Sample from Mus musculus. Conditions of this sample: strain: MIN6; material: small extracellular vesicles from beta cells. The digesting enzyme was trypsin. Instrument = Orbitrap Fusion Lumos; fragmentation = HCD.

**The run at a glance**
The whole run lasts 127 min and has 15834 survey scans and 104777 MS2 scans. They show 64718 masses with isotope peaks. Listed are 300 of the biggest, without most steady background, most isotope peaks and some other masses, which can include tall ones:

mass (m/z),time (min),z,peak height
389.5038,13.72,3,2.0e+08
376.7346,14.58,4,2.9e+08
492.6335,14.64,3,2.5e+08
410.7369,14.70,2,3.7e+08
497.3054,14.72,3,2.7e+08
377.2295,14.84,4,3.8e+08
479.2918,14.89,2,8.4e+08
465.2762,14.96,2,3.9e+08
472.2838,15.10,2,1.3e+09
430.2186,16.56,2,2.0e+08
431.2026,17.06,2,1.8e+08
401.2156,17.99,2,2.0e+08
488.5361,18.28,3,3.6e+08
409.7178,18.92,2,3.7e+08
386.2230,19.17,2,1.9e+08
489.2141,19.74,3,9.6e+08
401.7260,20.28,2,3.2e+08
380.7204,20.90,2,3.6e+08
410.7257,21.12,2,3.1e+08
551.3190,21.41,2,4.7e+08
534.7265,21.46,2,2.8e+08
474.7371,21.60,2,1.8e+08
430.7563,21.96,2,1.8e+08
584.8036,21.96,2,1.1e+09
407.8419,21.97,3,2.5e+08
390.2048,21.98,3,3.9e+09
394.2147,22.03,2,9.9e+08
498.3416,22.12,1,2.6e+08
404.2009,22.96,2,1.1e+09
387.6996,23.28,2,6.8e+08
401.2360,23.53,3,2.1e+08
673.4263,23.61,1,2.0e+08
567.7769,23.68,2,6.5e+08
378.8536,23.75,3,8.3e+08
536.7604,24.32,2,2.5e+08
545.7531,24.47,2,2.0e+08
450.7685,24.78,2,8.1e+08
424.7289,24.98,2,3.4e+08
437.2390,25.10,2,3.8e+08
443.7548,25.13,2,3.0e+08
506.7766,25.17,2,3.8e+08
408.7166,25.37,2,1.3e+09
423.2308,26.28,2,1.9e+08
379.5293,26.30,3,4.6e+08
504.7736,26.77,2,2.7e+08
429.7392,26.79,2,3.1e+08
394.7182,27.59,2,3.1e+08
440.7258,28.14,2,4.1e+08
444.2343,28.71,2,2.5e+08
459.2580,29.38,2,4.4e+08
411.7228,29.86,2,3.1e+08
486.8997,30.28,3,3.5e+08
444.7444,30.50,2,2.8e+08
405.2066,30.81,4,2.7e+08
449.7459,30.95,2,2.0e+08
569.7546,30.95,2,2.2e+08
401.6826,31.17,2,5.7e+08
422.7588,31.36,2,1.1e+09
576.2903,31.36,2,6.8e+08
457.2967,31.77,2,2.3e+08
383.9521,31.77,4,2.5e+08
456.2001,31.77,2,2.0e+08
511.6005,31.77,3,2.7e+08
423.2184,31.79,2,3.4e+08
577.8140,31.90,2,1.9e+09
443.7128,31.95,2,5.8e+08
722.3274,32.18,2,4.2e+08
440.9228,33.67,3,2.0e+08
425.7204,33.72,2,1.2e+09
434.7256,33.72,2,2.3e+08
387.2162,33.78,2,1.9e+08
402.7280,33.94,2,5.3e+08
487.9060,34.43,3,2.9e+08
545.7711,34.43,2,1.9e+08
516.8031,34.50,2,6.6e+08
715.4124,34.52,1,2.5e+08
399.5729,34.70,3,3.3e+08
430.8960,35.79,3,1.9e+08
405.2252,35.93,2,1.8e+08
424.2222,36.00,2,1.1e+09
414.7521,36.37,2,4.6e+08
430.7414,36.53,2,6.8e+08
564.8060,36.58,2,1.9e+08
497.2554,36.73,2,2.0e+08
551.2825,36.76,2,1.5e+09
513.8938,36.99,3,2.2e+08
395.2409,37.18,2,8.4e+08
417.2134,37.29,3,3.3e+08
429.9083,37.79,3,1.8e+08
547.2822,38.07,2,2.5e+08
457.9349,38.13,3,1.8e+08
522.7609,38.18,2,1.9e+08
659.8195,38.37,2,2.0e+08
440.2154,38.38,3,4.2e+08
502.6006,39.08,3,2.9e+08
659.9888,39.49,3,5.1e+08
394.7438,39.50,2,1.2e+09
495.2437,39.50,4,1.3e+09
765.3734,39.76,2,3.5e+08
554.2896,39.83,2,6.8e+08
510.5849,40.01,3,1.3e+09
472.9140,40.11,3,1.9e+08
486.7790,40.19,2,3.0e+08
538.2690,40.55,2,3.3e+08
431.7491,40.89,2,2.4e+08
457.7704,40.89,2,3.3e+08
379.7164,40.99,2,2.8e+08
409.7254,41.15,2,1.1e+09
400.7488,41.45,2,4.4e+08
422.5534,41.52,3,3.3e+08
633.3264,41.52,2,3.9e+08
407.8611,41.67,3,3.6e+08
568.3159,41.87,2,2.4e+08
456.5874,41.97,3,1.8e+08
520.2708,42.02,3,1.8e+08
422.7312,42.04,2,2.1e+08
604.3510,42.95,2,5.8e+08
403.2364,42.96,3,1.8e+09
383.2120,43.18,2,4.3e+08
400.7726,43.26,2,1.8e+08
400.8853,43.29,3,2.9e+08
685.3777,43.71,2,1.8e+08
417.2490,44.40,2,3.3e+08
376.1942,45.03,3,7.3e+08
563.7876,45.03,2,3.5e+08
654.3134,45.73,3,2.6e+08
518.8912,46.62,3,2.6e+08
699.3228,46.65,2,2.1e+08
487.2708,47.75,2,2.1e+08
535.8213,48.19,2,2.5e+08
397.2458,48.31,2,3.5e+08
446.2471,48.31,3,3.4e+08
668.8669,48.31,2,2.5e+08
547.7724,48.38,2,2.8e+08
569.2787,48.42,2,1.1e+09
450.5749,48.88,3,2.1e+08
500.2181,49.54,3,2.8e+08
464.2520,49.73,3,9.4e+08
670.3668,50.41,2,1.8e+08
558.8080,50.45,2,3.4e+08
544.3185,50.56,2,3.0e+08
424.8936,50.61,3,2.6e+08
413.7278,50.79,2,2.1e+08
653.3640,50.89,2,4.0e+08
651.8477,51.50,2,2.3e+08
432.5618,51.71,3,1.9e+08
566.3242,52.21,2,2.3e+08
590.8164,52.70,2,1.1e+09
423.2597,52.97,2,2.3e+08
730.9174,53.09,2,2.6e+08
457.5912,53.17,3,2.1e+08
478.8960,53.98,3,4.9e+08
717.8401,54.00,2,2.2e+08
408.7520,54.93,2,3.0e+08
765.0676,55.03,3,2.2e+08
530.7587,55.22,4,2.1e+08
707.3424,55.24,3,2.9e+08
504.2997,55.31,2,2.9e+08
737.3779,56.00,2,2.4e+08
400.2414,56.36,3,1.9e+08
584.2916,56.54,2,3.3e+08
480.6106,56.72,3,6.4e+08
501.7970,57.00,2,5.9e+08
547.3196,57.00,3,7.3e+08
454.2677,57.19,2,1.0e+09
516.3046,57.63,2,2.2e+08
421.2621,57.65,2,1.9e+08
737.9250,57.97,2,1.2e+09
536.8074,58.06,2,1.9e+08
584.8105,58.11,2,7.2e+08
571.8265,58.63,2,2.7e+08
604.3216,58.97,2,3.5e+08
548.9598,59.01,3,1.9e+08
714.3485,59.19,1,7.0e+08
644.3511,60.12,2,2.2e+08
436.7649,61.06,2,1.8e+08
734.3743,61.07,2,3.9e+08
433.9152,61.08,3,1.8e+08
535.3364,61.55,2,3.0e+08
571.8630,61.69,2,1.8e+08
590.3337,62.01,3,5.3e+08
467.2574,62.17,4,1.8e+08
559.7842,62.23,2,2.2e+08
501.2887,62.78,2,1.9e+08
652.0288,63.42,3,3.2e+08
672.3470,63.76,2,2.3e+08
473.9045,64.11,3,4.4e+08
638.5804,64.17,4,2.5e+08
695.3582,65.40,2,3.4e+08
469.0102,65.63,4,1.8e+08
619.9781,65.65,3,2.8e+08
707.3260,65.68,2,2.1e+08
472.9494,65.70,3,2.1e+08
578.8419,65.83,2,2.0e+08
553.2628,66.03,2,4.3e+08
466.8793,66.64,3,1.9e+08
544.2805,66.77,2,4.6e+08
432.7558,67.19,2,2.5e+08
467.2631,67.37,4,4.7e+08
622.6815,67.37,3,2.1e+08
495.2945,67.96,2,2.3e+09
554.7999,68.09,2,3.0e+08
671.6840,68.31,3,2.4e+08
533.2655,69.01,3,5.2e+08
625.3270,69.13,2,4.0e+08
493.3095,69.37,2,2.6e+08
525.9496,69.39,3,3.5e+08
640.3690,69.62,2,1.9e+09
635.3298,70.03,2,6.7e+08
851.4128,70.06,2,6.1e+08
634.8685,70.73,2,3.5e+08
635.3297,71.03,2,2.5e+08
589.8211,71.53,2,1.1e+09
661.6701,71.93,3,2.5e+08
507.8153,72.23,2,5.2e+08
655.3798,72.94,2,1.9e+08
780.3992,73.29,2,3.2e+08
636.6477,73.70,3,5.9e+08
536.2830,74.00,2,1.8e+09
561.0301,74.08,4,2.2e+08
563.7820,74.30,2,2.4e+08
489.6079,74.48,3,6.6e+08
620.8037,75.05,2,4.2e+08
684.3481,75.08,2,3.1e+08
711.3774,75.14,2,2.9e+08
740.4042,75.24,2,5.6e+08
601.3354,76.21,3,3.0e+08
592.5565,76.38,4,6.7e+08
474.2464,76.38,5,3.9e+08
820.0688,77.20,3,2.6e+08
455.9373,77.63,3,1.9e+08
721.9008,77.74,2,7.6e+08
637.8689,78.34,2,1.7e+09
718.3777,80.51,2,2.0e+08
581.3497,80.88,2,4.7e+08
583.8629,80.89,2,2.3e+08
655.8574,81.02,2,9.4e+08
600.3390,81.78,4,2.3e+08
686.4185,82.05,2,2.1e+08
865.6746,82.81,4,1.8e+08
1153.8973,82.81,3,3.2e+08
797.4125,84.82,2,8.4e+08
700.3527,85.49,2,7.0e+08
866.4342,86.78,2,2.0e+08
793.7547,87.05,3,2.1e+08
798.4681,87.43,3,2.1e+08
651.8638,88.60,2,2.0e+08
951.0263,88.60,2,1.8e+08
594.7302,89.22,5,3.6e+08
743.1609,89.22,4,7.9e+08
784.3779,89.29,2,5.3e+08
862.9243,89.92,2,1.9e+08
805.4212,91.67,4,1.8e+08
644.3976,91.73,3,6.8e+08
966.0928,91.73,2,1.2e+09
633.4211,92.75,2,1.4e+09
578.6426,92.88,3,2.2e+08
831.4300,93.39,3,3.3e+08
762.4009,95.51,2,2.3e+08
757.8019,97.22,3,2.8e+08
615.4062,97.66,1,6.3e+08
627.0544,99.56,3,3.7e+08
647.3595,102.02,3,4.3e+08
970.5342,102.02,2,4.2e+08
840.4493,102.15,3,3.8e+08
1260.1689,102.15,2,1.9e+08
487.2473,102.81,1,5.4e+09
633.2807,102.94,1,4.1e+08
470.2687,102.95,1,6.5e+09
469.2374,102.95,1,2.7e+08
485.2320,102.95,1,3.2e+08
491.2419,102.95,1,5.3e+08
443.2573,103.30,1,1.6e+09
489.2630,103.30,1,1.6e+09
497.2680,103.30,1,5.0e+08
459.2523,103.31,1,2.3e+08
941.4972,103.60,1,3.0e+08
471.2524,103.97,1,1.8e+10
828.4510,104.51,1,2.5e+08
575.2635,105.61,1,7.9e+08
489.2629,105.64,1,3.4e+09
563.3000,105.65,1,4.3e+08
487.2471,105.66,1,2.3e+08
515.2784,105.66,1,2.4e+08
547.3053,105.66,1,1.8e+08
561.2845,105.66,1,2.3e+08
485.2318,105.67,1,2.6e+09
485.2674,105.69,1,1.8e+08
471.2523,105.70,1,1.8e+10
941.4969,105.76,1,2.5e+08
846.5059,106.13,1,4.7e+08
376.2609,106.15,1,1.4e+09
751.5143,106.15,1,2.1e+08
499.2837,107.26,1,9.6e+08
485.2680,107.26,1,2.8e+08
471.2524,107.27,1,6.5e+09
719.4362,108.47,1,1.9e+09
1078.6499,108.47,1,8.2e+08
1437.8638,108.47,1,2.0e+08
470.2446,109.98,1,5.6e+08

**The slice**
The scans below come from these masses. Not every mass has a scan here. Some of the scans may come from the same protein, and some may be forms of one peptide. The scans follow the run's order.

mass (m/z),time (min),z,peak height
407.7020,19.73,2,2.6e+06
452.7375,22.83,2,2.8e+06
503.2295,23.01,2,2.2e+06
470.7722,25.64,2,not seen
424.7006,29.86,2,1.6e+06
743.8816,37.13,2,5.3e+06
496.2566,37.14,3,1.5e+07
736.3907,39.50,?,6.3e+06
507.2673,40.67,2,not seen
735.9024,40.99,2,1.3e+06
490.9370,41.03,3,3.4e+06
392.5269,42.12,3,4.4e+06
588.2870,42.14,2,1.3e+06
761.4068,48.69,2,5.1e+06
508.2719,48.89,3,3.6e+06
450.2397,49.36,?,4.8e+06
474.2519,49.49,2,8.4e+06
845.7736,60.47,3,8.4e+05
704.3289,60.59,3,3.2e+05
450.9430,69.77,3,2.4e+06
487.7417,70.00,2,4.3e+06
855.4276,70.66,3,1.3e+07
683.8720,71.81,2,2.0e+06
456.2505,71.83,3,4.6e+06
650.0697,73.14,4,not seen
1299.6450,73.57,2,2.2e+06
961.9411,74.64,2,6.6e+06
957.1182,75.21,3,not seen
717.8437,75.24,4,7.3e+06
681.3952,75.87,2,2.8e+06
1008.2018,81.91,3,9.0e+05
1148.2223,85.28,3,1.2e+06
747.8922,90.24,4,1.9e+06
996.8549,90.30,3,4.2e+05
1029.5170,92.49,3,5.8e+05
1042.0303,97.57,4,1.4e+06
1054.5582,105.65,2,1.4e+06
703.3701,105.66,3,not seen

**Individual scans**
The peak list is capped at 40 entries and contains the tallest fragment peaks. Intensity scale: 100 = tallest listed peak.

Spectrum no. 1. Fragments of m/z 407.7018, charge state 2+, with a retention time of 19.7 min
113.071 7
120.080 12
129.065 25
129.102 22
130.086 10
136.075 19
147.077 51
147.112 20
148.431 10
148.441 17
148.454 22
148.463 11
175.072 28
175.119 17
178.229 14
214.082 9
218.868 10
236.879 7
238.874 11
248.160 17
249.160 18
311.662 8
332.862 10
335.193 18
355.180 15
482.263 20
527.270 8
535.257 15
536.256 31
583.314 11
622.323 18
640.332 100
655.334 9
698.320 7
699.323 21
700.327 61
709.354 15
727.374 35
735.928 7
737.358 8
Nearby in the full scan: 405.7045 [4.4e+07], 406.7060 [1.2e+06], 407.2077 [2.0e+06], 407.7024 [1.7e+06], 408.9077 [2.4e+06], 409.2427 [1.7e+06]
Peptide: SSGTFSTK (secure, 99%)
Annotation:
y1 147.11
y2 248.16
y3 335.19
y4 482.26
y5 583.31
y6 640.33
y7 727.37
b2 175.07
y1-H2O 129.10
y1-NH3 130.09
y6-H2O 622.32
y6-H2O++ 311.66
y7-H2O 709.35
y7-H2O++ 355.18
b3-H2O 214.08
a2 147.08
immonium F 120.08

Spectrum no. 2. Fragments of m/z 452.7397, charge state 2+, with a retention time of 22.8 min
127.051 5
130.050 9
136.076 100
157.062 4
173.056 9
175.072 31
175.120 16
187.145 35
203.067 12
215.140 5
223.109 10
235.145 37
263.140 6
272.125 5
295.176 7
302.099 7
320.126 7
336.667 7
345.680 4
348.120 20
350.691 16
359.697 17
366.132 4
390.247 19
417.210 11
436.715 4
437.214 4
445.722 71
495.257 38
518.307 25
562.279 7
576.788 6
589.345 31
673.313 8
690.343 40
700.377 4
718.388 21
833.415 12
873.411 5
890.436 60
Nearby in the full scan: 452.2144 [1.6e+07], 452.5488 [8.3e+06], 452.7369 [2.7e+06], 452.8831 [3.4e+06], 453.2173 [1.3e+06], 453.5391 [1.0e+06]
Peptide: TIQQMQR (probable, 90%)
Annotation:
y1 175.12
y4 562.28
y5 690.34
b2 215.14
y5-NH3 673.31
a2 187.15

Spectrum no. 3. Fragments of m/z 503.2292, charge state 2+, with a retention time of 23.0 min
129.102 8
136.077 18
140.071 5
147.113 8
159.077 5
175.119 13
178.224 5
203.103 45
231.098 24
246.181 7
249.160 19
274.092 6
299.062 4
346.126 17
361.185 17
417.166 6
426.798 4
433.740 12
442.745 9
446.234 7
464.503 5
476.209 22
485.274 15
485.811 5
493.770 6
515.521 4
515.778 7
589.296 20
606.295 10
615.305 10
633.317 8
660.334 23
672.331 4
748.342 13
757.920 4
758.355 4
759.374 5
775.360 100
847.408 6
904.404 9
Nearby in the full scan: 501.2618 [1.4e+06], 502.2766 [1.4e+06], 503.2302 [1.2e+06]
Peptide: TEDAIDGER (secure, 99%)
Annotation:
y1 175.12
y3 361.19
y4 476.21
y5 589.30
y6 660.33
y7 775.36
y8 904.40
b2 231.10
b3 346.13
b4 417.17
a2 203.10

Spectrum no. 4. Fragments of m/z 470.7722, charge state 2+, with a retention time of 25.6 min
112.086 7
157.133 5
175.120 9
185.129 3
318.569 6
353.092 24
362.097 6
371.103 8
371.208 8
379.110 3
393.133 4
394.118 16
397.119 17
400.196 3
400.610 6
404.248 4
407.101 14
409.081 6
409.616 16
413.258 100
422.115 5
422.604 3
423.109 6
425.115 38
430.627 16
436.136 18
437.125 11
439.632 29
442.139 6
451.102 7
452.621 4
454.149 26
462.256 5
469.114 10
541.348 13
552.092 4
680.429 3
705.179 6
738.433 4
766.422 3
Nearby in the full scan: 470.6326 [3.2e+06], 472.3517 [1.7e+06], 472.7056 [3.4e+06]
Peptide: DQRPGLVR (favoured, 75%)
Annotation:
y1 175.12
y5 541.35
y7++ 413.26
b3 400.20
b7 766.42
y6-NH3 680.43
a7 738.43
parent-NH3++ 462.26
immonium R-NH3 112.09

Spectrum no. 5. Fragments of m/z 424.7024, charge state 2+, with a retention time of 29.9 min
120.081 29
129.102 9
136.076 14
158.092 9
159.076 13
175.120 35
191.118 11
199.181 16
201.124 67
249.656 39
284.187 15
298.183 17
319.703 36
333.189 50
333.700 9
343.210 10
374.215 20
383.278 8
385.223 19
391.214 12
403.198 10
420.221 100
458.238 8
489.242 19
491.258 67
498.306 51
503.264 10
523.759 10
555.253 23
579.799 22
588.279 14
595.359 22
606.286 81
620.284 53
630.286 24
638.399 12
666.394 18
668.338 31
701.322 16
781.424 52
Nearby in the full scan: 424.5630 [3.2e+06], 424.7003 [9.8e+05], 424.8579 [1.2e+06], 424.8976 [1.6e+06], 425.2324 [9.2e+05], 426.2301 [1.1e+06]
Peptide: DIMDAQR (probable, 85%)
Annotation:
y1 175.12
y3 374.22
y4 489.24
y5 620.28
y1-NH3 158.09
a2 201.12
Likely interfering peptide: LLRDPADASGTR/3 at m/z 424.56, with y3 333.19, b3 383.28, y4 420.22, y5 491.26, b4 498.31, b5 595.36, y6 606.29, b6 666.39, b7 781.42

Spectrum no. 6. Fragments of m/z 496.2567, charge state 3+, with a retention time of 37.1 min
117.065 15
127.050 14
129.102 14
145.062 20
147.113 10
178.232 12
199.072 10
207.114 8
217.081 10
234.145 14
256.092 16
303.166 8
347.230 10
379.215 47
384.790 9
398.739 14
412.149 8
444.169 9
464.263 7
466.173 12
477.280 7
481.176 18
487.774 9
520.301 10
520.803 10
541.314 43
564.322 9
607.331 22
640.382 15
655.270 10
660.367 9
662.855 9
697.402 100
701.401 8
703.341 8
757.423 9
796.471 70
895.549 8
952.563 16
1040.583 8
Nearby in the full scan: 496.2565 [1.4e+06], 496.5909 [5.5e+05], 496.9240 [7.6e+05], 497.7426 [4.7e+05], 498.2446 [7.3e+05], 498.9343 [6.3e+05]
Peptide: GSESSSGVVGVGHLSK (secure, 99%)
Annotation:
y1 147.11
y2 234.15
y3 347.23
y5 541.31
y6 640.38
y7 697.40
y8 796.47
y8++ 398.74
y9 895.55
y10 952.56
y11++ 520.30
y13++ 607.33
b2 145.06
y1-H2O 129.10
y14-H2O++ 662.86
b2-H2O 127.05
b3-H2O 256.09
a2 117.07
int SE-H2O 199.07
int SE 217.08
y11++ M+1 520.80

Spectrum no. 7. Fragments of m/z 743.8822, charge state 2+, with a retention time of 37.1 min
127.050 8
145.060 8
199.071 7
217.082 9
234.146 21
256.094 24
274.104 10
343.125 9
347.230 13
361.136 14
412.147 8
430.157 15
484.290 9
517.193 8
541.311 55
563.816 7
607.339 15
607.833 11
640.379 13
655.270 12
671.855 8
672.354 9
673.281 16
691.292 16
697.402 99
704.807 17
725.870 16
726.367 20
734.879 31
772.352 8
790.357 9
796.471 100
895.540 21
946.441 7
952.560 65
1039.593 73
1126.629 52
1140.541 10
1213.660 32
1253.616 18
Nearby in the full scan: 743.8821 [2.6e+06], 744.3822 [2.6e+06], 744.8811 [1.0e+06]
Same neutral mass as scan 6, in a different charge state and at about the same time. The peaks in common include that scan's y2, y3, y5, y6, y7, y8, y9 and y10.
Peptide: GSESSSGVVGVGHLSK (secure, 99%)
Annotation:
y2 234.15
y3 347.23
y4 484.29
y5 541.31
y6 640.38
y7 697.40
y8 796.47
y9 895.54
y10 952.56
y11 1039.59
y12 1126.63
y12++ 563.82
y13 1213.66
y14++ 671.86
b2 145.06
b3 274.10
b4 361.14
b8 691.29
b9 790.36
b13 1140.54
b14 1253.62
b2-H2O 127.05
b3-H2O 256.09
b4-H2O 343.13
b5-H2O 430.16
b6-H2O 517.19
b8-H2O 673.28
b9-H2O 772.35
parent-H2O++ 734.88
int SE-H2O 199.07
int SE 217.08
y14++ M+1 672.35

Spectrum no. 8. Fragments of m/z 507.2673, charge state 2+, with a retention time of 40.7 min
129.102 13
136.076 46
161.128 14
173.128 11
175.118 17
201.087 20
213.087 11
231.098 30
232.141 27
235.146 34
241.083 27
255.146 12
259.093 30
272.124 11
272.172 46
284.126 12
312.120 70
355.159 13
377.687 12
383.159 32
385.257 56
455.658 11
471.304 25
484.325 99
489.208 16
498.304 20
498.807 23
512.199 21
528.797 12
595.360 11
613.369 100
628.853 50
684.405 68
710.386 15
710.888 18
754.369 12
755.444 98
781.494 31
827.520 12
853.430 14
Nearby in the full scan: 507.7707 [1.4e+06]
Peptide: EEAAEVLPR (secure, 99%)
Annotation:
y1 175.12
y2 272.17
y3 385.26
y4 484.33
y5 613.37
y6 684.41
y7 755.44
b2 259.09
y2-NH3 255.15
y5-H2O 595.36
b2-H2O 241.08
b3-H2O 312.12
b4-H2O 383.16
b5-H2O 512.20
a2 231.10
int EA 201.09
int EAA 272.12

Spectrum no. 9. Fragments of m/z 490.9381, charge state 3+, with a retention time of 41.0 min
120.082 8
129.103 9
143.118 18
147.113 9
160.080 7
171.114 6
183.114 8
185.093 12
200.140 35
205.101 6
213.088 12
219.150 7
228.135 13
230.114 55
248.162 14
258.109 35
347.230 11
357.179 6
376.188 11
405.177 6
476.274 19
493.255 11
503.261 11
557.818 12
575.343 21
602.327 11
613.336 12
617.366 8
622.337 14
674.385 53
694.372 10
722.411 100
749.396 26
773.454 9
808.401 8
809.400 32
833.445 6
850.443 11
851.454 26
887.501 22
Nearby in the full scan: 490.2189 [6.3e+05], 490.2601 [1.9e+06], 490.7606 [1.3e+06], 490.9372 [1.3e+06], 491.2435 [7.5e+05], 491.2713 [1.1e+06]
Peptide: NLEGAVNVGGADVKK (secure, 99%)
Annotation:
y1 147.11
y6 617.37
y7 674.39
y8 773.45
y9 887.50
y12++ 557.82
y13++ 622.34
b2 228.14
b3 357.18
y1-H2O 129.10
y13-H2O++ 613.34
a2 200.14
int EGA 258.11
Likely interfering peptide: MTFVEAQR/2 at m/z 491.25, with y4 503.26, y5 602.33, y6 749.40, y7 850.44

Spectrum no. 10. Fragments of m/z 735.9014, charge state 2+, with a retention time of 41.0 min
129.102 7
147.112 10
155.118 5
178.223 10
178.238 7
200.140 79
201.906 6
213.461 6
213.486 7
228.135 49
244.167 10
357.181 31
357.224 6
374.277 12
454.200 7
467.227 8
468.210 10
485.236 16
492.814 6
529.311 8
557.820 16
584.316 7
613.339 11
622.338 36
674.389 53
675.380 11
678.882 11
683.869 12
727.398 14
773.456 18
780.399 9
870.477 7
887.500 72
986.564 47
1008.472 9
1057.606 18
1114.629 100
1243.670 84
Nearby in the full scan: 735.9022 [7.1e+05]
The same neutral mass as scan 9, at another charge and at about the same time. Recurring here: that scan's b2, b3, y1, y7, y8, y9, y12++ and y13++.
Peptide: NLEGAVNVGGADVKK (secure, 99%)
Annotation:
y1 147.11
y3 374.28
y7 674.39
y8 773.46
y9 887.50
y10 986.56
y11 1057.61
y11++ 529.31
y12 1114.63
y12++ 557.82
y13 1243.67
y13++ 622.34
y14++ 678.88
b2 228.14
b3 357.18
b5 485.24
b6 584.32
y1-H2O 129.10
y9-NH3 870.48
y13-H2O++ 613.34
b5-H2O 467.23
b5-NH3 468.21
b8-NH3 780.40
a2 200.14
parent-NH3++ 727.40

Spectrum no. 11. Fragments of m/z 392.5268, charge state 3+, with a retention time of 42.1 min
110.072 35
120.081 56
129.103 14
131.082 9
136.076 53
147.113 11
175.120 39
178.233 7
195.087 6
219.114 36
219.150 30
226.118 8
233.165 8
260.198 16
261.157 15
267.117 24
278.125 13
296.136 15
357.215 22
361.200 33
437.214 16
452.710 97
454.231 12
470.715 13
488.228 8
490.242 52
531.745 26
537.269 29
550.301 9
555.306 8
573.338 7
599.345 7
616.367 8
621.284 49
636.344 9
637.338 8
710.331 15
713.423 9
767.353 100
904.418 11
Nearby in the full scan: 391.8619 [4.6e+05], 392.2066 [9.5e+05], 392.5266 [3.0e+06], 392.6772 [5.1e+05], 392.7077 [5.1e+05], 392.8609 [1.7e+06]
Peptide: ISAHGC(cam)LFDR (secure, 99%)
Annotation:
y1 175.12
y3 437.21
y3++ 219.11
y4 550.30
y5 710.33
y6 767.35
y7 904.42
y7++ 452.71
y8++ 488.23
y9++ 531.75
int HG 195.09
int SAH-H2O 278.13
int SAH 296.14
immonium H 110.07
immonium F 120.08

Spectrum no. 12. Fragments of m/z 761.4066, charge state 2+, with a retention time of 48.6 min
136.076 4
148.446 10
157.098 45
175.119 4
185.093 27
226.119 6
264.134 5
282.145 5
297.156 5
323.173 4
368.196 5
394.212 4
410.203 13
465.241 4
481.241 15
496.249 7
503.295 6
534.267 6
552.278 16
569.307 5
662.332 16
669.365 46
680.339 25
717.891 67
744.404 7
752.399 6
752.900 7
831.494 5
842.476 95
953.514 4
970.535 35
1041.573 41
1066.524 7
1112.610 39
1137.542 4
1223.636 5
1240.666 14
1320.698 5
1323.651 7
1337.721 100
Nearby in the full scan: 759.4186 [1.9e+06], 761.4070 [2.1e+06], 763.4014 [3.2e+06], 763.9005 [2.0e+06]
Peptide: SPPQAAQPELSLQR (secure, 99%)
Annotation:
y1 175.12
y4 503.30
y7 842.48
y8 970.54
y9 1041.57
y10 1112.61
y11 1240.67
y12 1337.72
y12++ 669.37
y13++ 717.89
b2 185.09
b3 282.15
b4 410.20
b5 481.24
b6 552.28
b7 680.34
y8-NH3 953.51
y11-NH3 1223.64
y12-NH3 1320.70
b3-H2O 264.13
b6-H2O 534.27
b7-H2O 662.33
a2 157.10
parent-H2O++ 752.40
parent-NH3++ 752.90
int PQ 226.12
int PQA 297.16
int PPQ 323.17
int PQAA 368.20
int PPQA 394.21
int PQAAQ 496.25

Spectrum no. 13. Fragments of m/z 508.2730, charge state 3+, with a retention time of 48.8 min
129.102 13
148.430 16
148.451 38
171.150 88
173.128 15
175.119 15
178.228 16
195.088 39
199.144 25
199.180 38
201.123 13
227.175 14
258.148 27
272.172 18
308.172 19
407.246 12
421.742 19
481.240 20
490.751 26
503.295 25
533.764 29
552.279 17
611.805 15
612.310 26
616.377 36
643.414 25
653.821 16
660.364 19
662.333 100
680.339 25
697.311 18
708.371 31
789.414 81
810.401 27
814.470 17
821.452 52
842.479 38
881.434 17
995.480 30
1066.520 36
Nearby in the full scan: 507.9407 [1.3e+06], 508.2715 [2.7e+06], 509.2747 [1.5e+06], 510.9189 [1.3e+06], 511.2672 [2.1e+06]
Peptide: SPPQAAQPELSLQR picked at isotope +1 (probable, 90%)
Annotation:
y1 175.12
y4 503.30
y5 616.38
y7 842.48
y7++ 421.74
b5 481.24
b6 552.28
b7 680.34
y12-H2O++ 660.36
b7-H2O 662.33

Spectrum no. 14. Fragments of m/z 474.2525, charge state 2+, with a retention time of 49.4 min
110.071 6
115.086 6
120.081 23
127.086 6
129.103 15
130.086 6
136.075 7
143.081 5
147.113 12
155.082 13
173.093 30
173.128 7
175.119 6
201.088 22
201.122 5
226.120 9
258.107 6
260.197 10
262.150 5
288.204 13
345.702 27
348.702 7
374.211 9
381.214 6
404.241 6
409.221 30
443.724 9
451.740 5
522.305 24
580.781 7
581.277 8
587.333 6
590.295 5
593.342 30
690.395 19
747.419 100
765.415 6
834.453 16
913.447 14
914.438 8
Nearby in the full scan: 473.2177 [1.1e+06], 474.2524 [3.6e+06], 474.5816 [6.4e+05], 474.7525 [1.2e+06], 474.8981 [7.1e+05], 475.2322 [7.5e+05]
Peptide: AEGPALFSR (secure, 99%)
Annotation:
y1 175.12
y2 262.15
y3 409.22
y4 522.31
y5 593.34
y6 690.40
y6++ 345.70
y7 747.42
y7++ 374.21
b2 201.09
b3 258.11
a2 173.09
int GP-CO 127.09
int GP 155.08
int GPA 226.12
immonium F 120.08

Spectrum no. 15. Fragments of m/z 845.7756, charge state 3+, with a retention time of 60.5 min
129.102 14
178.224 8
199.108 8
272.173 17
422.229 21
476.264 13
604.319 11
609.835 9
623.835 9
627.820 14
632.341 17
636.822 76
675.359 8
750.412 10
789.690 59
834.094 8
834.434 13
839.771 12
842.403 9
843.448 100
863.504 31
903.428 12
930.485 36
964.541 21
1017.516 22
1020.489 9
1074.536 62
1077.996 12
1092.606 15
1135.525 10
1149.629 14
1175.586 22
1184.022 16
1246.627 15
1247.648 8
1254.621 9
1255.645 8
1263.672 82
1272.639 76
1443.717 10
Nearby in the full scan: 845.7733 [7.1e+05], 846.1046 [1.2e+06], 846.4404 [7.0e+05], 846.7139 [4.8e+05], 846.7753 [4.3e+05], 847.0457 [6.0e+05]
Peptide: KPGPAGELLTQGNPTGSSPAAQGFPR (secure, 99%)
Annotation:
y2 272.17
y4 476.26
y5 604.32
y6 675.36
y8 843.45
y8++ 422.23
y9 930.49
y10 1017.52
y11 1074.54
y12 1175.59
y13 1272.64
y13++ 636.82
y15 1443.72
b8 750.41
b9 863.50
b10 964.54
b11 1092.61
b12 1149.63
b13 1263.67
b13++ 632.34
y13-H2O 1254.62
y13-H2O++ 627.82
parent-H2O+++ 839.77
int PT 199.11

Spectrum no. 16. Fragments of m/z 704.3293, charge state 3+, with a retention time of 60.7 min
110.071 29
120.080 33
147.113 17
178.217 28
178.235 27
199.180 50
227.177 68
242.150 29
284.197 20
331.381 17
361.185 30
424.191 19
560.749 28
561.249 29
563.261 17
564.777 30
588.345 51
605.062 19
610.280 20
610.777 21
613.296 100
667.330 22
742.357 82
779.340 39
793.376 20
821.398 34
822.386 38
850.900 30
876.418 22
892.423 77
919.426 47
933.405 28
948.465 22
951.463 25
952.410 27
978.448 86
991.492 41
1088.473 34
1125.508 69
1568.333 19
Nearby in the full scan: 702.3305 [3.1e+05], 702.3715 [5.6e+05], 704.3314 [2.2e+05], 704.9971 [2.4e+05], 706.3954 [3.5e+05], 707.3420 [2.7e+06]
Peptide: SWHDDLTQHVISQEMER (probable, 90%)
Annotation:
y6 779.34
y7 892.42
y8 991.49
y9++ 564.78
y13++ 793.38
y14++ 850.90
y15++ 919.43
b9++ 560.75
b10++ 610.28
immonium H 110.07
b9++ M+1 561.25
b10++ M+1 610.78

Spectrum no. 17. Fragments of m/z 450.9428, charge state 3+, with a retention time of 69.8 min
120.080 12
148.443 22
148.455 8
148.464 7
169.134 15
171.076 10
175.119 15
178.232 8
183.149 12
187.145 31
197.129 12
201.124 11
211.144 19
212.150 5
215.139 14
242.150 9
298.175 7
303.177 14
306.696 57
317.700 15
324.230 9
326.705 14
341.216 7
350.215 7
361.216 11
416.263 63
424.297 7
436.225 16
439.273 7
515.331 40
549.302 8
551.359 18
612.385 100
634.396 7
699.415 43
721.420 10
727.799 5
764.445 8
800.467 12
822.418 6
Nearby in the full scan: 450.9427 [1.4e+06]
Peptide: PLLQVTSPVLQR (secure, 99%)
Annotation:
y1 175.12
y2 303.18
y3 416.26
y4 515.33
y5 612.39
y5++ 306.70
y6 699.42
y6++ 350.22
y7 800.47
b2 211.14
b3 324.23
b5 551.36
b6-H2O 634.40
b7-H2O 721.42
a2 183.15
int PV-CO 169.13
int PV 197.13
int VT 201.12
int LQ 242.15

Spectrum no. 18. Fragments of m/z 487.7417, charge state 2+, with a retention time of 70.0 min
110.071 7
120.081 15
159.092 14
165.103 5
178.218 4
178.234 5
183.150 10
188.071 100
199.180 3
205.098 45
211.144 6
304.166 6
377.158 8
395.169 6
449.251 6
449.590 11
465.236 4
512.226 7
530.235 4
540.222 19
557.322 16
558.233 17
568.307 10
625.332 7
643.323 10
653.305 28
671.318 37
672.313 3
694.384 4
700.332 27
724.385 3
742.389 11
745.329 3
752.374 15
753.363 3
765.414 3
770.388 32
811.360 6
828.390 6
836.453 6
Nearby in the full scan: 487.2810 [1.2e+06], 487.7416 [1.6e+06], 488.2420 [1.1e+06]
Peptide: EGAHYLVW (secure, 98%)
Annotation:
y1 205.10
y2 304.17
b4 395.17
b5 558.23
b6 671.32
b7 770.39
b4-H2O 377.16
b5-H2O 540.22
b6-H2O 653.31
b7-H2O 752.37
a5 530.24
a6 643.32
a7 742.39
immonium H 110.07
immonium W 159.09

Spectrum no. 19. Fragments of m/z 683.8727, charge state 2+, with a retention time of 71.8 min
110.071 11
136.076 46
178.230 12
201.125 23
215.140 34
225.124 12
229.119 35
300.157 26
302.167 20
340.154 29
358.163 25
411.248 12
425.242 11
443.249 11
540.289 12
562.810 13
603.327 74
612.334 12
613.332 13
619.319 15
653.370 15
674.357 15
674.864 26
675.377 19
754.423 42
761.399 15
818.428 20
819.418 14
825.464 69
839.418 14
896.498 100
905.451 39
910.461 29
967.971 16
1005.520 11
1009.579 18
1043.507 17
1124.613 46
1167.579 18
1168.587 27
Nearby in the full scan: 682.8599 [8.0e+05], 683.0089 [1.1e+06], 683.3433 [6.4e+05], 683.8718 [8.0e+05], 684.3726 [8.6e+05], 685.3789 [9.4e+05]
Peptide: EIDIAATLEHVR (secure, 99%)
Annotation:
y3 411.25
y4 540.29
y5 653.37
y6 754.42
y7 825.46
y8 896.50
y9 1009.58
y10 1124.61
y10++ 562.81
b3 358.16
b2-H2O 225.12
b3-H2O 340.15
a2 215.14
parent-H2O++ 674.86
immonium H 110.07
Likely interfering peptide: LDAAMAGHIYVSGSAPSFPR/3 at m/z 683.01, with b2 229.12, b3 300.16, y5 603.33, y7 761.40, y9 905.45, b10 1043.51, y11 1167.58

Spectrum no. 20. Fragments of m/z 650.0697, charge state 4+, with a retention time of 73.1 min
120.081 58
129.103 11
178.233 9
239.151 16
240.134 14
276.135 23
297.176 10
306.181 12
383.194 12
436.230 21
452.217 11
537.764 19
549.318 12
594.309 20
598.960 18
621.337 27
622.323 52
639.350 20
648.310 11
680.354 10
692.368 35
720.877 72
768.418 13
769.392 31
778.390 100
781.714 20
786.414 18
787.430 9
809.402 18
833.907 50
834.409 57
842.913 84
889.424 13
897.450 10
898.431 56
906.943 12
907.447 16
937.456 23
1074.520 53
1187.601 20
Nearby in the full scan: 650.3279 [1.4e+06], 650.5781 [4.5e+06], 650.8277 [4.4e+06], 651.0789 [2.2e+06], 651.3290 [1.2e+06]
Peptide: (pyro)-QKP(ox)DGIFQEDGPVIHQEMIGGFR (probable, 90%); (pyro)-QKPDGIFQEDGP(ox)VIHQEMIGGFR (outside chance, 5%)
Annotation (best match):
y4 436.23
y5 549.32
y6 680.35
y7 809.40
y8 937.46
y9 1074.52
y9++ 537.76
y10 1187.60
y10++ 594.31
y12++ 692.37
y13++ 720.88
y14++ 778.39
y15++ 842.91
y16++ 906.94
b2 240.13
y14-H2O++ 769.39
y15-H2O++ 833.91
y15-NH3++ 834.41
y16-NH3++ 898.43
int FQ 276.14
immonium F 120.08
y16++ M+1 907.45

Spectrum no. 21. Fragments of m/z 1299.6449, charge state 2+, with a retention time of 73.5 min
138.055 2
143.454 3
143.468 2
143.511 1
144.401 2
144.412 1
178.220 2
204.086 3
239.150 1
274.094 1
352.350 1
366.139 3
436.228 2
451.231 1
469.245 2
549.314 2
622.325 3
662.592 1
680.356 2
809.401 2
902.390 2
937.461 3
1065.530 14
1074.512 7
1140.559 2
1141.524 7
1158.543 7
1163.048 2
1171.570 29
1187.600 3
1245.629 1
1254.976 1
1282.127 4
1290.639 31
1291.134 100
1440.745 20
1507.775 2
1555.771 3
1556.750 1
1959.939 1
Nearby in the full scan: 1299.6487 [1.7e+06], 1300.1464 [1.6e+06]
Compared with scan 20, the neutral mass is about 1.03 Da heavier. Recurring here: scan 20's y4, y5, y6, y7, y8, y9 and y10.
Peptide: QKPDGIFQEDGPVIHQEMIGGFR (secure, 99%)
Annotation:
y4 436.23
y5 549.31
y6 680.36
y7 809.40
y8 937.46
y9 1074.51
y10 1187.60
y13 1440.75
y14 1555.77
y17 1959.94
y19++ 1065.53
y21++ 1171.57
b4 469.25
b10 1158.54
y21-NH3++ 1163.05
b2-H2O 239.15
b4-H2O 451.23
b6-NH3 622.33
b10-NH3 1141.52
parent-H2O++ 1290.64
parent-NH3++ 1291.13

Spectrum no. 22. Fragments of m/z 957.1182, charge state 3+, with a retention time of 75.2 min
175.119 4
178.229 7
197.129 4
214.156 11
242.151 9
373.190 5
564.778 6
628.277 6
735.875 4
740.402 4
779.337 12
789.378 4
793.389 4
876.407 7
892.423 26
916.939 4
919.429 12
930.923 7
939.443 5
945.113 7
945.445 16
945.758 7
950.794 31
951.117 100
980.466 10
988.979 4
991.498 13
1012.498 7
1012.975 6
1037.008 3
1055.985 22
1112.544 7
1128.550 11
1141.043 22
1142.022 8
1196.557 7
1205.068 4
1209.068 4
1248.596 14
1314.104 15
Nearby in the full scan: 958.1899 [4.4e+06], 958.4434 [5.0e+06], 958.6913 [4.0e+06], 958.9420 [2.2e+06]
Peptide: QLMSQGLSWHDDLTQHVISQEMER picked at isotope +1 (secure, 98%)
Annotation:
y1 175.12
y6 779.34
y7 892.42
y8 991.50
y9 1128.55
y9++ 564.78
y12++ 735.88
y13++ 793.39
y15++ 919.43
y17++ 1055.99
y18++ 1112.54
y19++ 1141.04
y20++ 1205.07
y21++ 1248.60
y22++ 1314.10
y22+++ 876.41
b2 242.15
b3 373.19
b16++ 939.44
b17++ 988.98
y20-NH3++ 1196.56
b6-NH3 628.28
b16-NH3++ 930.92
b17-NH3++ 980.47
b18-NH3++ 1037.01
b21-NH3++ 1209.07
a2 214.16
parent-H2O+++ 950.79
parent-NH3+++ 951.12

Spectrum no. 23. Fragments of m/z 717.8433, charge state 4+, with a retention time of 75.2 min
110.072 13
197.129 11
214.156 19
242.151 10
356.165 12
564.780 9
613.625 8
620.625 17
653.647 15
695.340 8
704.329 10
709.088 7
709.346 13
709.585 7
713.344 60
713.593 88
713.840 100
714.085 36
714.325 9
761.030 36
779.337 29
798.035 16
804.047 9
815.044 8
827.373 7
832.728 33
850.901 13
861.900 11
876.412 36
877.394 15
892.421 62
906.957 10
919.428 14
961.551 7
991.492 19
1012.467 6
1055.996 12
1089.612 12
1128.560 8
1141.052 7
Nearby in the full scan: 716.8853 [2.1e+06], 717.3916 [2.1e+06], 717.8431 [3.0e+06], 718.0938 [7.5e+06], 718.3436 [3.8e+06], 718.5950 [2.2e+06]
Against scan 16, the neutral mass is about 757.38 Da heavier. Shared peaks include that scan's y6, y7, y8, y9++, y14++ and y15++.
Peptide: QLMSQGLSWHDDLTQHVISQEMER (probable, 90%)
Annotation:
y6 779.34
y7 892.42
y8 991.49
y9 1128.56
y9++ 564.78
y14++ 850.90
y15++ 919.43
y16++ 1012.47
y17++ 1056.00
y17+++ 704.33
y19++ 1141.05
y19+++ 761.03
y21+++ 832.73
y22+++ 876.41
b2 242.15
b3-NH3 356.17
b15-H2O++ 861.90
a2 214.16
parent-H2O++++ 713.34
parent-NH3++++ 713.59
immonium H 110.07
parent-NH3++++ M+1 713.84
parent-NH3++++ M+2 714.09

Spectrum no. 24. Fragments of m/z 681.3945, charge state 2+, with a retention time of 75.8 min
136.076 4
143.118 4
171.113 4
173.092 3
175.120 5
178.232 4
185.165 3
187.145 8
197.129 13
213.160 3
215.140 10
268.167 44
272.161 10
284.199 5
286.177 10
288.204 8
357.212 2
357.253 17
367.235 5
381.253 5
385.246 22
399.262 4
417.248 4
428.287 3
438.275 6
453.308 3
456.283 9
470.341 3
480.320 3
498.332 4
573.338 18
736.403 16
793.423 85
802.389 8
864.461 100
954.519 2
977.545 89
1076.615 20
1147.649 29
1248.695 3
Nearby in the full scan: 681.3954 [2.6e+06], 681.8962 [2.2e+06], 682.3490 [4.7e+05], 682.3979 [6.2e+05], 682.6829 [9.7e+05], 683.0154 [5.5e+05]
Peptide: LTAVLAGYGVELR (secure, 99%)
Annotation:
y1 175.12
y2 288.20
y3 417.25
y5 573.34
y6 736.40
y7 793.42
y8 864.46
y9 977.55
y10 1076.62
y11 1147.65
y12 1248.70
b2 215.14
b3 286.18
b4 385.25
b5 498.33
b2-H2O 197.13
b3-H2O 268.17
b4-H2O 367.24
b5-H2O 480.32
a2 187.15
a4 357.25
int AV-CO 143.12
int AV 171.11
int TA 173.09
int VL-CO 185.17
int VL 213.16
int TAV 272.16
int AVL 284.20
immonium Y 136.08

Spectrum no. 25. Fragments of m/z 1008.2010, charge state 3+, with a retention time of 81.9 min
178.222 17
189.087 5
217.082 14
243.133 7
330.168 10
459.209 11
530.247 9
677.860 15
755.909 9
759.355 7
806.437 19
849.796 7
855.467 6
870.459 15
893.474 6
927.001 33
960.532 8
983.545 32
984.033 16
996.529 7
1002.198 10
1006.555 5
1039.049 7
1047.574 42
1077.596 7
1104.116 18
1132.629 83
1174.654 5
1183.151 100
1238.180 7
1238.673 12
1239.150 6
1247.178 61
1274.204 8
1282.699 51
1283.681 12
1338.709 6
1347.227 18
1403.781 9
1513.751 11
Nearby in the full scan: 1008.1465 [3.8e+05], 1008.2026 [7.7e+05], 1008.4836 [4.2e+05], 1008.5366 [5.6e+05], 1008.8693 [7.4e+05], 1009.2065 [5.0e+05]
Peptide: SELEAQTGLQILQTGVGQREEAAEVLPR (secure, 99%)
Annotation:
y12++ 677.86
y14++ 755.91
y15++ 806.44
y16++ 870.46
y17++ 927.00
y18++ 983.55
y19++ 1047.57
y20++ 1104.12
y21++ 1132.63
y22++ 1183.15
y23++ 1247.18
y24++ 1282.70
y25++ 1347.23
b2 217.08
b3 330.17
b4 459.21
b5 530.25
b7 759.36
b12 1283.68
y19-NH3++ 1039.05
y23-H2O++ 1238.18
y23-NH3++ 1238.67
y25-NH3++ 1338.71
b19-H2O++ 996.53
a2 189.09
parent-H2O+++ 1002.20
int EL 243.13

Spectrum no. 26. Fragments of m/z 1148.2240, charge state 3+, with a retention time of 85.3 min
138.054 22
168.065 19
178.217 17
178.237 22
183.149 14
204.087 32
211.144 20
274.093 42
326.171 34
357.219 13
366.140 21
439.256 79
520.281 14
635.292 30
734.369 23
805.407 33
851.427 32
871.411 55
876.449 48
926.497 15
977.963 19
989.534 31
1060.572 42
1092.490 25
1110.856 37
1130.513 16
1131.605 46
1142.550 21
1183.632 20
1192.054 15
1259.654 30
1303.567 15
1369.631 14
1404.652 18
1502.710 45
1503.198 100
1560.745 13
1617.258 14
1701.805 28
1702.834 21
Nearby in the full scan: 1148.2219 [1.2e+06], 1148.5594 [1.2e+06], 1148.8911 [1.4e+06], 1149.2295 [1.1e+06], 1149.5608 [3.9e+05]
Peptide: unidentified

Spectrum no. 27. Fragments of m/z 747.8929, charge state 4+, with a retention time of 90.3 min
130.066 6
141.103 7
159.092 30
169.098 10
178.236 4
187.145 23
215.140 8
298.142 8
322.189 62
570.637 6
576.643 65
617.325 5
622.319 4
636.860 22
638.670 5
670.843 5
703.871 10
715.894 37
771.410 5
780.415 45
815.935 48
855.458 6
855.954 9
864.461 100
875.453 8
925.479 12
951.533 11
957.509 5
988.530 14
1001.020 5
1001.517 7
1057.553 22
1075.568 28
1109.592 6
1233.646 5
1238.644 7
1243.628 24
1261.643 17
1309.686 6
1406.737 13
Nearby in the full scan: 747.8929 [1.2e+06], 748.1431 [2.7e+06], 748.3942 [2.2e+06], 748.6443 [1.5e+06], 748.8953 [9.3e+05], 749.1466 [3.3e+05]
Peptide: TLTQFHFLSWPAEGTPASTRPLLDFR (probable, 90%)
Annotation:
y2 322.19
y11++ 636.86
y13++ 715.89
y14++ 780.42
y15++ 815.94
y16++ 864.46
y16+++ 576.64
y17++ 957.51
y17+++ 638.67
y18++ 1001.02
y19++ 1057.55
y24+++ 925.48
b2 215.14
b7 875.45
b8 988.53
b9 1075.57
b10 1261.64
y14-H2O++ 771.41
y16-H2O++ 855.46
y16-NH3++ 855.95
b10-H2O 1243.63
b10-H2O++ 622.32
b11-H2O++ 670.84
a2 187.15
a10 1233.65
int PA-CO 141.10
int PA 169.10
int PAE 298.14
immonium W 159.09
y18++ M+1 1001.52

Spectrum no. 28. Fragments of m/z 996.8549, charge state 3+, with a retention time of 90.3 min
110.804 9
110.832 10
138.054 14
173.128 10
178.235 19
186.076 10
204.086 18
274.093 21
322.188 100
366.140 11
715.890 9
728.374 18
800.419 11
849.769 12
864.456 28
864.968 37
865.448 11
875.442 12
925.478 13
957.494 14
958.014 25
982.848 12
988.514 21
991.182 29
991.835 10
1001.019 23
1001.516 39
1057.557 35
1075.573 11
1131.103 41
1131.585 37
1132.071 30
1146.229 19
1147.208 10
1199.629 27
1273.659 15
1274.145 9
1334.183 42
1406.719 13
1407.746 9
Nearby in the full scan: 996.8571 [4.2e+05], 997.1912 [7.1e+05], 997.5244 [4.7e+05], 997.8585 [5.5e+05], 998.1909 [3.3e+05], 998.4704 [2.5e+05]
The same neutral mass as scan 27, in a different charge state and at about the same time. The peaks in common include that scan's b9, y2, y13++, y16++, y17++, y18++, y19++ and y24+++.
Peptide: TLTQFHFLSWPAEGTPASTRPLLDFR (probable, 90%)
Annotation:
y2 322.19
y13++ 715.89
y16++ 864.46
y17++ 957.49
y18++ 1001.02
y19++ 1057.56
y20++ 1131.10
y21++ 1199.63
y24+++ 925.48
b6 728.37
b7 875.44
b8 988.51
b9 1075.57
b24++ 1334.18
parent-NH3+++ 991.18
y18++ M+1 1001.52

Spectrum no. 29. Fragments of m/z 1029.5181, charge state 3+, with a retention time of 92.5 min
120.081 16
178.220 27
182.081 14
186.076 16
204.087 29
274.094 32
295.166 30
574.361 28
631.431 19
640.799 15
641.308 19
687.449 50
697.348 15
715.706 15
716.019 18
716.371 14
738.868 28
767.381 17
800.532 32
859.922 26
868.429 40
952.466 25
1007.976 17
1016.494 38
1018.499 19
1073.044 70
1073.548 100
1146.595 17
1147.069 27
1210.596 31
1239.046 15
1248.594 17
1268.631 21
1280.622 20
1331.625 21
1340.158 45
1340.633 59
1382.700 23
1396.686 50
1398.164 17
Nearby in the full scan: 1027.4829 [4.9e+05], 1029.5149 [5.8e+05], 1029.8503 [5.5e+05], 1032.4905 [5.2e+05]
Peptide: AILGTHSGHSFGDLTGPSPAQLFQDSGLLY (probable, 90%)
Annotation:
y1 182.08
y2 295.17
b13 1280.62
b13++ 640.80
b14++ 697.35
b18++ 868.43
b20++ 952.47
b21++ 1016.49
b22++ 1073.04
b23++ 1146.60
b24++ 1210.60
b27++ 1340.16
b28++ 1396.69
b15-H2O++ 738.87
b16-H2O++ 767.38
b21-NH3++ 1007.98
b27-NH3++ 1331.63
immonium F 120.08
b22++ M+1 1073.55

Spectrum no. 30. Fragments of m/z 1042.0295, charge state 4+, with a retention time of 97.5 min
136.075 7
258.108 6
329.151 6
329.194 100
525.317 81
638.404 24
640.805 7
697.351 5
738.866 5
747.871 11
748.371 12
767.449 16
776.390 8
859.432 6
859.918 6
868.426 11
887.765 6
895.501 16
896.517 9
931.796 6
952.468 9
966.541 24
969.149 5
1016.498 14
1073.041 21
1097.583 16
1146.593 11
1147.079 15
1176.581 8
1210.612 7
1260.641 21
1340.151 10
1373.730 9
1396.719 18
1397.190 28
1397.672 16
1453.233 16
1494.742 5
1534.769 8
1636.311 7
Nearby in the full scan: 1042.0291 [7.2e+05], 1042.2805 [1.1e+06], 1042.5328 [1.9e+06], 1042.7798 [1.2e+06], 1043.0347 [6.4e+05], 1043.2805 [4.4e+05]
Relative to scan 29, this peptide measures about 1078.56 Da heavier. Recurring here: scan 29's b14++, b18++, b20++, b21++, b22++, b23++, b24++ and b27++. Moved by the same mass: scan 29's y1 to 1260.64 (y11 here), y2 to 1373.73 (y12 here).
Peptide: AILGTHSGHSFGDLTGPSPAQLFQDSGLLYMAQELPVPGR (secure, 99%)
Annotation:
y3 329.19
y5 525.32
y6 638.40
y7 767.45
y8 895.50
y9 966.54
y10 1097.58
y11 1260.64
y12 1373.73
b13++ 640.81
b14++ 697.35
b15 1494.74
b15++ 747.87
b16++ 776.39
b18++ 868.43
b20++ 952.47
b21++ 1016.50
b22++ 1073.04
b23++ 1146.59
b24++ 1210.61
b27++ 1340.15
b29++ 1453.23
b29+++ 969.15
b30++ 1534.77
b34+++ 1176.58
b15-H2O++ 738.87
b18-H2O++ 859.43
int QE 258.11
immonium Y 136.08
b15++ M+1 748.37

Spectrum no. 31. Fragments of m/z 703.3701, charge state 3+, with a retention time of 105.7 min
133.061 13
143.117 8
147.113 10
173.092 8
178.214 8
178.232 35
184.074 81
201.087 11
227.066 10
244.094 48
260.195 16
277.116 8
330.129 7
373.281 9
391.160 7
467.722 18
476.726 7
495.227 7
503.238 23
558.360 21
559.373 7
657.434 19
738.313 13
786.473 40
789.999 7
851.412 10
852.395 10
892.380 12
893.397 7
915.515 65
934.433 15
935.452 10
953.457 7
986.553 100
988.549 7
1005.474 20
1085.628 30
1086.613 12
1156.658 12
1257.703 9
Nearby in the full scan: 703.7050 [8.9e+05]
Peptide: DQFEFALTAVAEEVNAILK (secure, 99%)
Annotation:
y1 147.11
y2 260.20
y3 373.28
y5 558.36
y6 657.43
y7 786.47
y8 915.52
y9 986.55
y10 1085.63
y11 1156.66
y12 1257.70
b2 244.09
b3 391.16
b6 738.31
b2-NH3 227.07
b8-H2O 934.43
b9-H2O 1005.47
int TA 173.09
int AE 201.09
int FE 277.12
int AEE 330.13
int FEFA 495.23

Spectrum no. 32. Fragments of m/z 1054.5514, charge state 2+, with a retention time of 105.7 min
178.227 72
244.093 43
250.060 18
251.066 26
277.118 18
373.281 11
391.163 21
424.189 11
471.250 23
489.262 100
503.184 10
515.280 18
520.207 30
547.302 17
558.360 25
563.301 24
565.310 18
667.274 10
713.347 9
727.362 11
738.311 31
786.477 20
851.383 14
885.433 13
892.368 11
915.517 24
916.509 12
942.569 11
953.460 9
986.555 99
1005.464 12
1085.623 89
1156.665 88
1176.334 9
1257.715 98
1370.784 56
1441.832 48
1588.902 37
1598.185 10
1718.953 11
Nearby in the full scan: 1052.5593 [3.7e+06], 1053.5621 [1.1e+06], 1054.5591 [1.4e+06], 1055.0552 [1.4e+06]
Same neutral mass as scan 31, in a different charge state and at about the same time. Shared peaks include scan 31's y3, y5, y7, y8, y9, y10, y11 and y12.
Peptide: DQFEFALTAVAEEVNAILK (secure, 99%)
Annotation:
y3 373.28
y5 558.36
y7 786.48
y8 915.52
y9 986.56
y10 1085.62
y11 1156.67
y12 1257.72
y13 1370.78
y14 1441.83
y15 1588.90
b2 244.09
b3 391.16
b4 520.21
b5 667.27
b6 738.31
b4-NH3 503.18
b9-H2O 1005.46
int FE 277.12
int FEF 424.19

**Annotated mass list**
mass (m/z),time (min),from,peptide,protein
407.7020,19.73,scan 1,SSGTFSTK,-
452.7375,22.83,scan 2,TIQQMQR,Ptprn
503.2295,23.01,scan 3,TEDAIDGER,-
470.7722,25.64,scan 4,DQRPGLVR (uncertain),"Ptprn, if the peptide is right"
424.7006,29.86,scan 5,DIMDAQR,Srpra
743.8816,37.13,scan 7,GSESSSGVVGVGHLSK,Ptprn
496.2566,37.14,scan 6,GSESSSGVVGVGHLSK,Ptprn
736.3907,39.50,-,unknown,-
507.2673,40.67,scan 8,EEAAEVLPR,Ptprn
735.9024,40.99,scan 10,NLEGAVNVGGADVKK,Ptprn
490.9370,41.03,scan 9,NLEGAVNVGGADVKK,Ptprn
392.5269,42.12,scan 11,ISAHGC(cam)LFDR,Ptprn
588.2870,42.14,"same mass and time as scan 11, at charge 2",ISAHGC(cam)LFDR,Ptprn
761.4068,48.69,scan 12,SPPQAAQPELSLQR,Ptprn
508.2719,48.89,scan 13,SPPQAAQPELSLQR picked at isotope +1,Ptprn
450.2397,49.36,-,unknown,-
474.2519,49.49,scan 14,AEGPALFSR,Ptprn
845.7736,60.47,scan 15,KPGPAGELLTQGNPTGSSPAAQGFPR,Ptprn
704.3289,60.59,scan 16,SWHDDLTQHVISQEMER,Ptprn
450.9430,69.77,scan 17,PLLQVTSPVLQR,Ptprn
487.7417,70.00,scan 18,EGAHYLVW,-
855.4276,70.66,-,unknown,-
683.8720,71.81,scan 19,EIDIAATLEHVR,Ptprn
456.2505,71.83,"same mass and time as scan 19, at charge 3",EIDIAATLEHVR,Ptprn
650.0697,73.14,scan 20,(pyro)-QKP(ox)DGIFQEDGPVIHQEMIGGFR (site uncertain),-
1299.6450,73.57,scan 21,QKPDGIFQEDGPVIHQEMIGGFR,-
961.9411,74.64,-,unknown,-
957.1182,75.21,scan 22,QLMSQGLSWHDDLTQHVISQEMER picked at isotope +1,Ptprn
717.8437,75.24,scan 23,QLMSQGLSWHDDLTQHVISQEMER,Ptprn
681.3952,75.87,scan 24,LTAVLAGYGVELR,Ptprn
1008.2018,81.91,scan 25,SELEAQTGLQILQTGVGQREEAAEVLPR,Ptprn
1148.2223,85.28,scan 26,unknown,-
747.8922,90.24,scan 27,TLTQFHFLSWPAEGTPASTRPLLDFR,Ptprn
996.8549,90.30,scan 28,TLTQFHFLSWPAEGTPASTRPLLDFR,Ptprn
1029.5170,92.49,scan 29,AILGTHSGHSFGDLTGPSPAQLFQDSGLLY,Ptprn
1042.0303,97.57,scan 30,AILGTHSGHSFGDLTGPSPAQLFQDSGLLYMAQELPVPGR,Ptprn
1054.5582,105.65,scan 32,DQFEFALTAVAEEVNAILK,Ptprn
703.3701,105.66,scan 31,DQFEFALTAVAEEVNAILK,Ptprn

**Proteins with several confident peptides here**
- Scans 2, 6, 7, 8, 9, 10, 11, 12, 13, 14, 15, 16, 17, 19, 22, 23, 24, 25, 27, 28, 29, 30, 31 and 32: 18 peptides of Receptor-type tyrosine-protein phosphatase-like N (Ptprn, Q60673). These scans cover residues 38-47, 74-85, 92-115, 136-161, 222-246, 251-290, 323-349, 373-394, 539-566, 866-891, 935-946 and 957-975 of its 979 residues. Scan 4 may belong here too.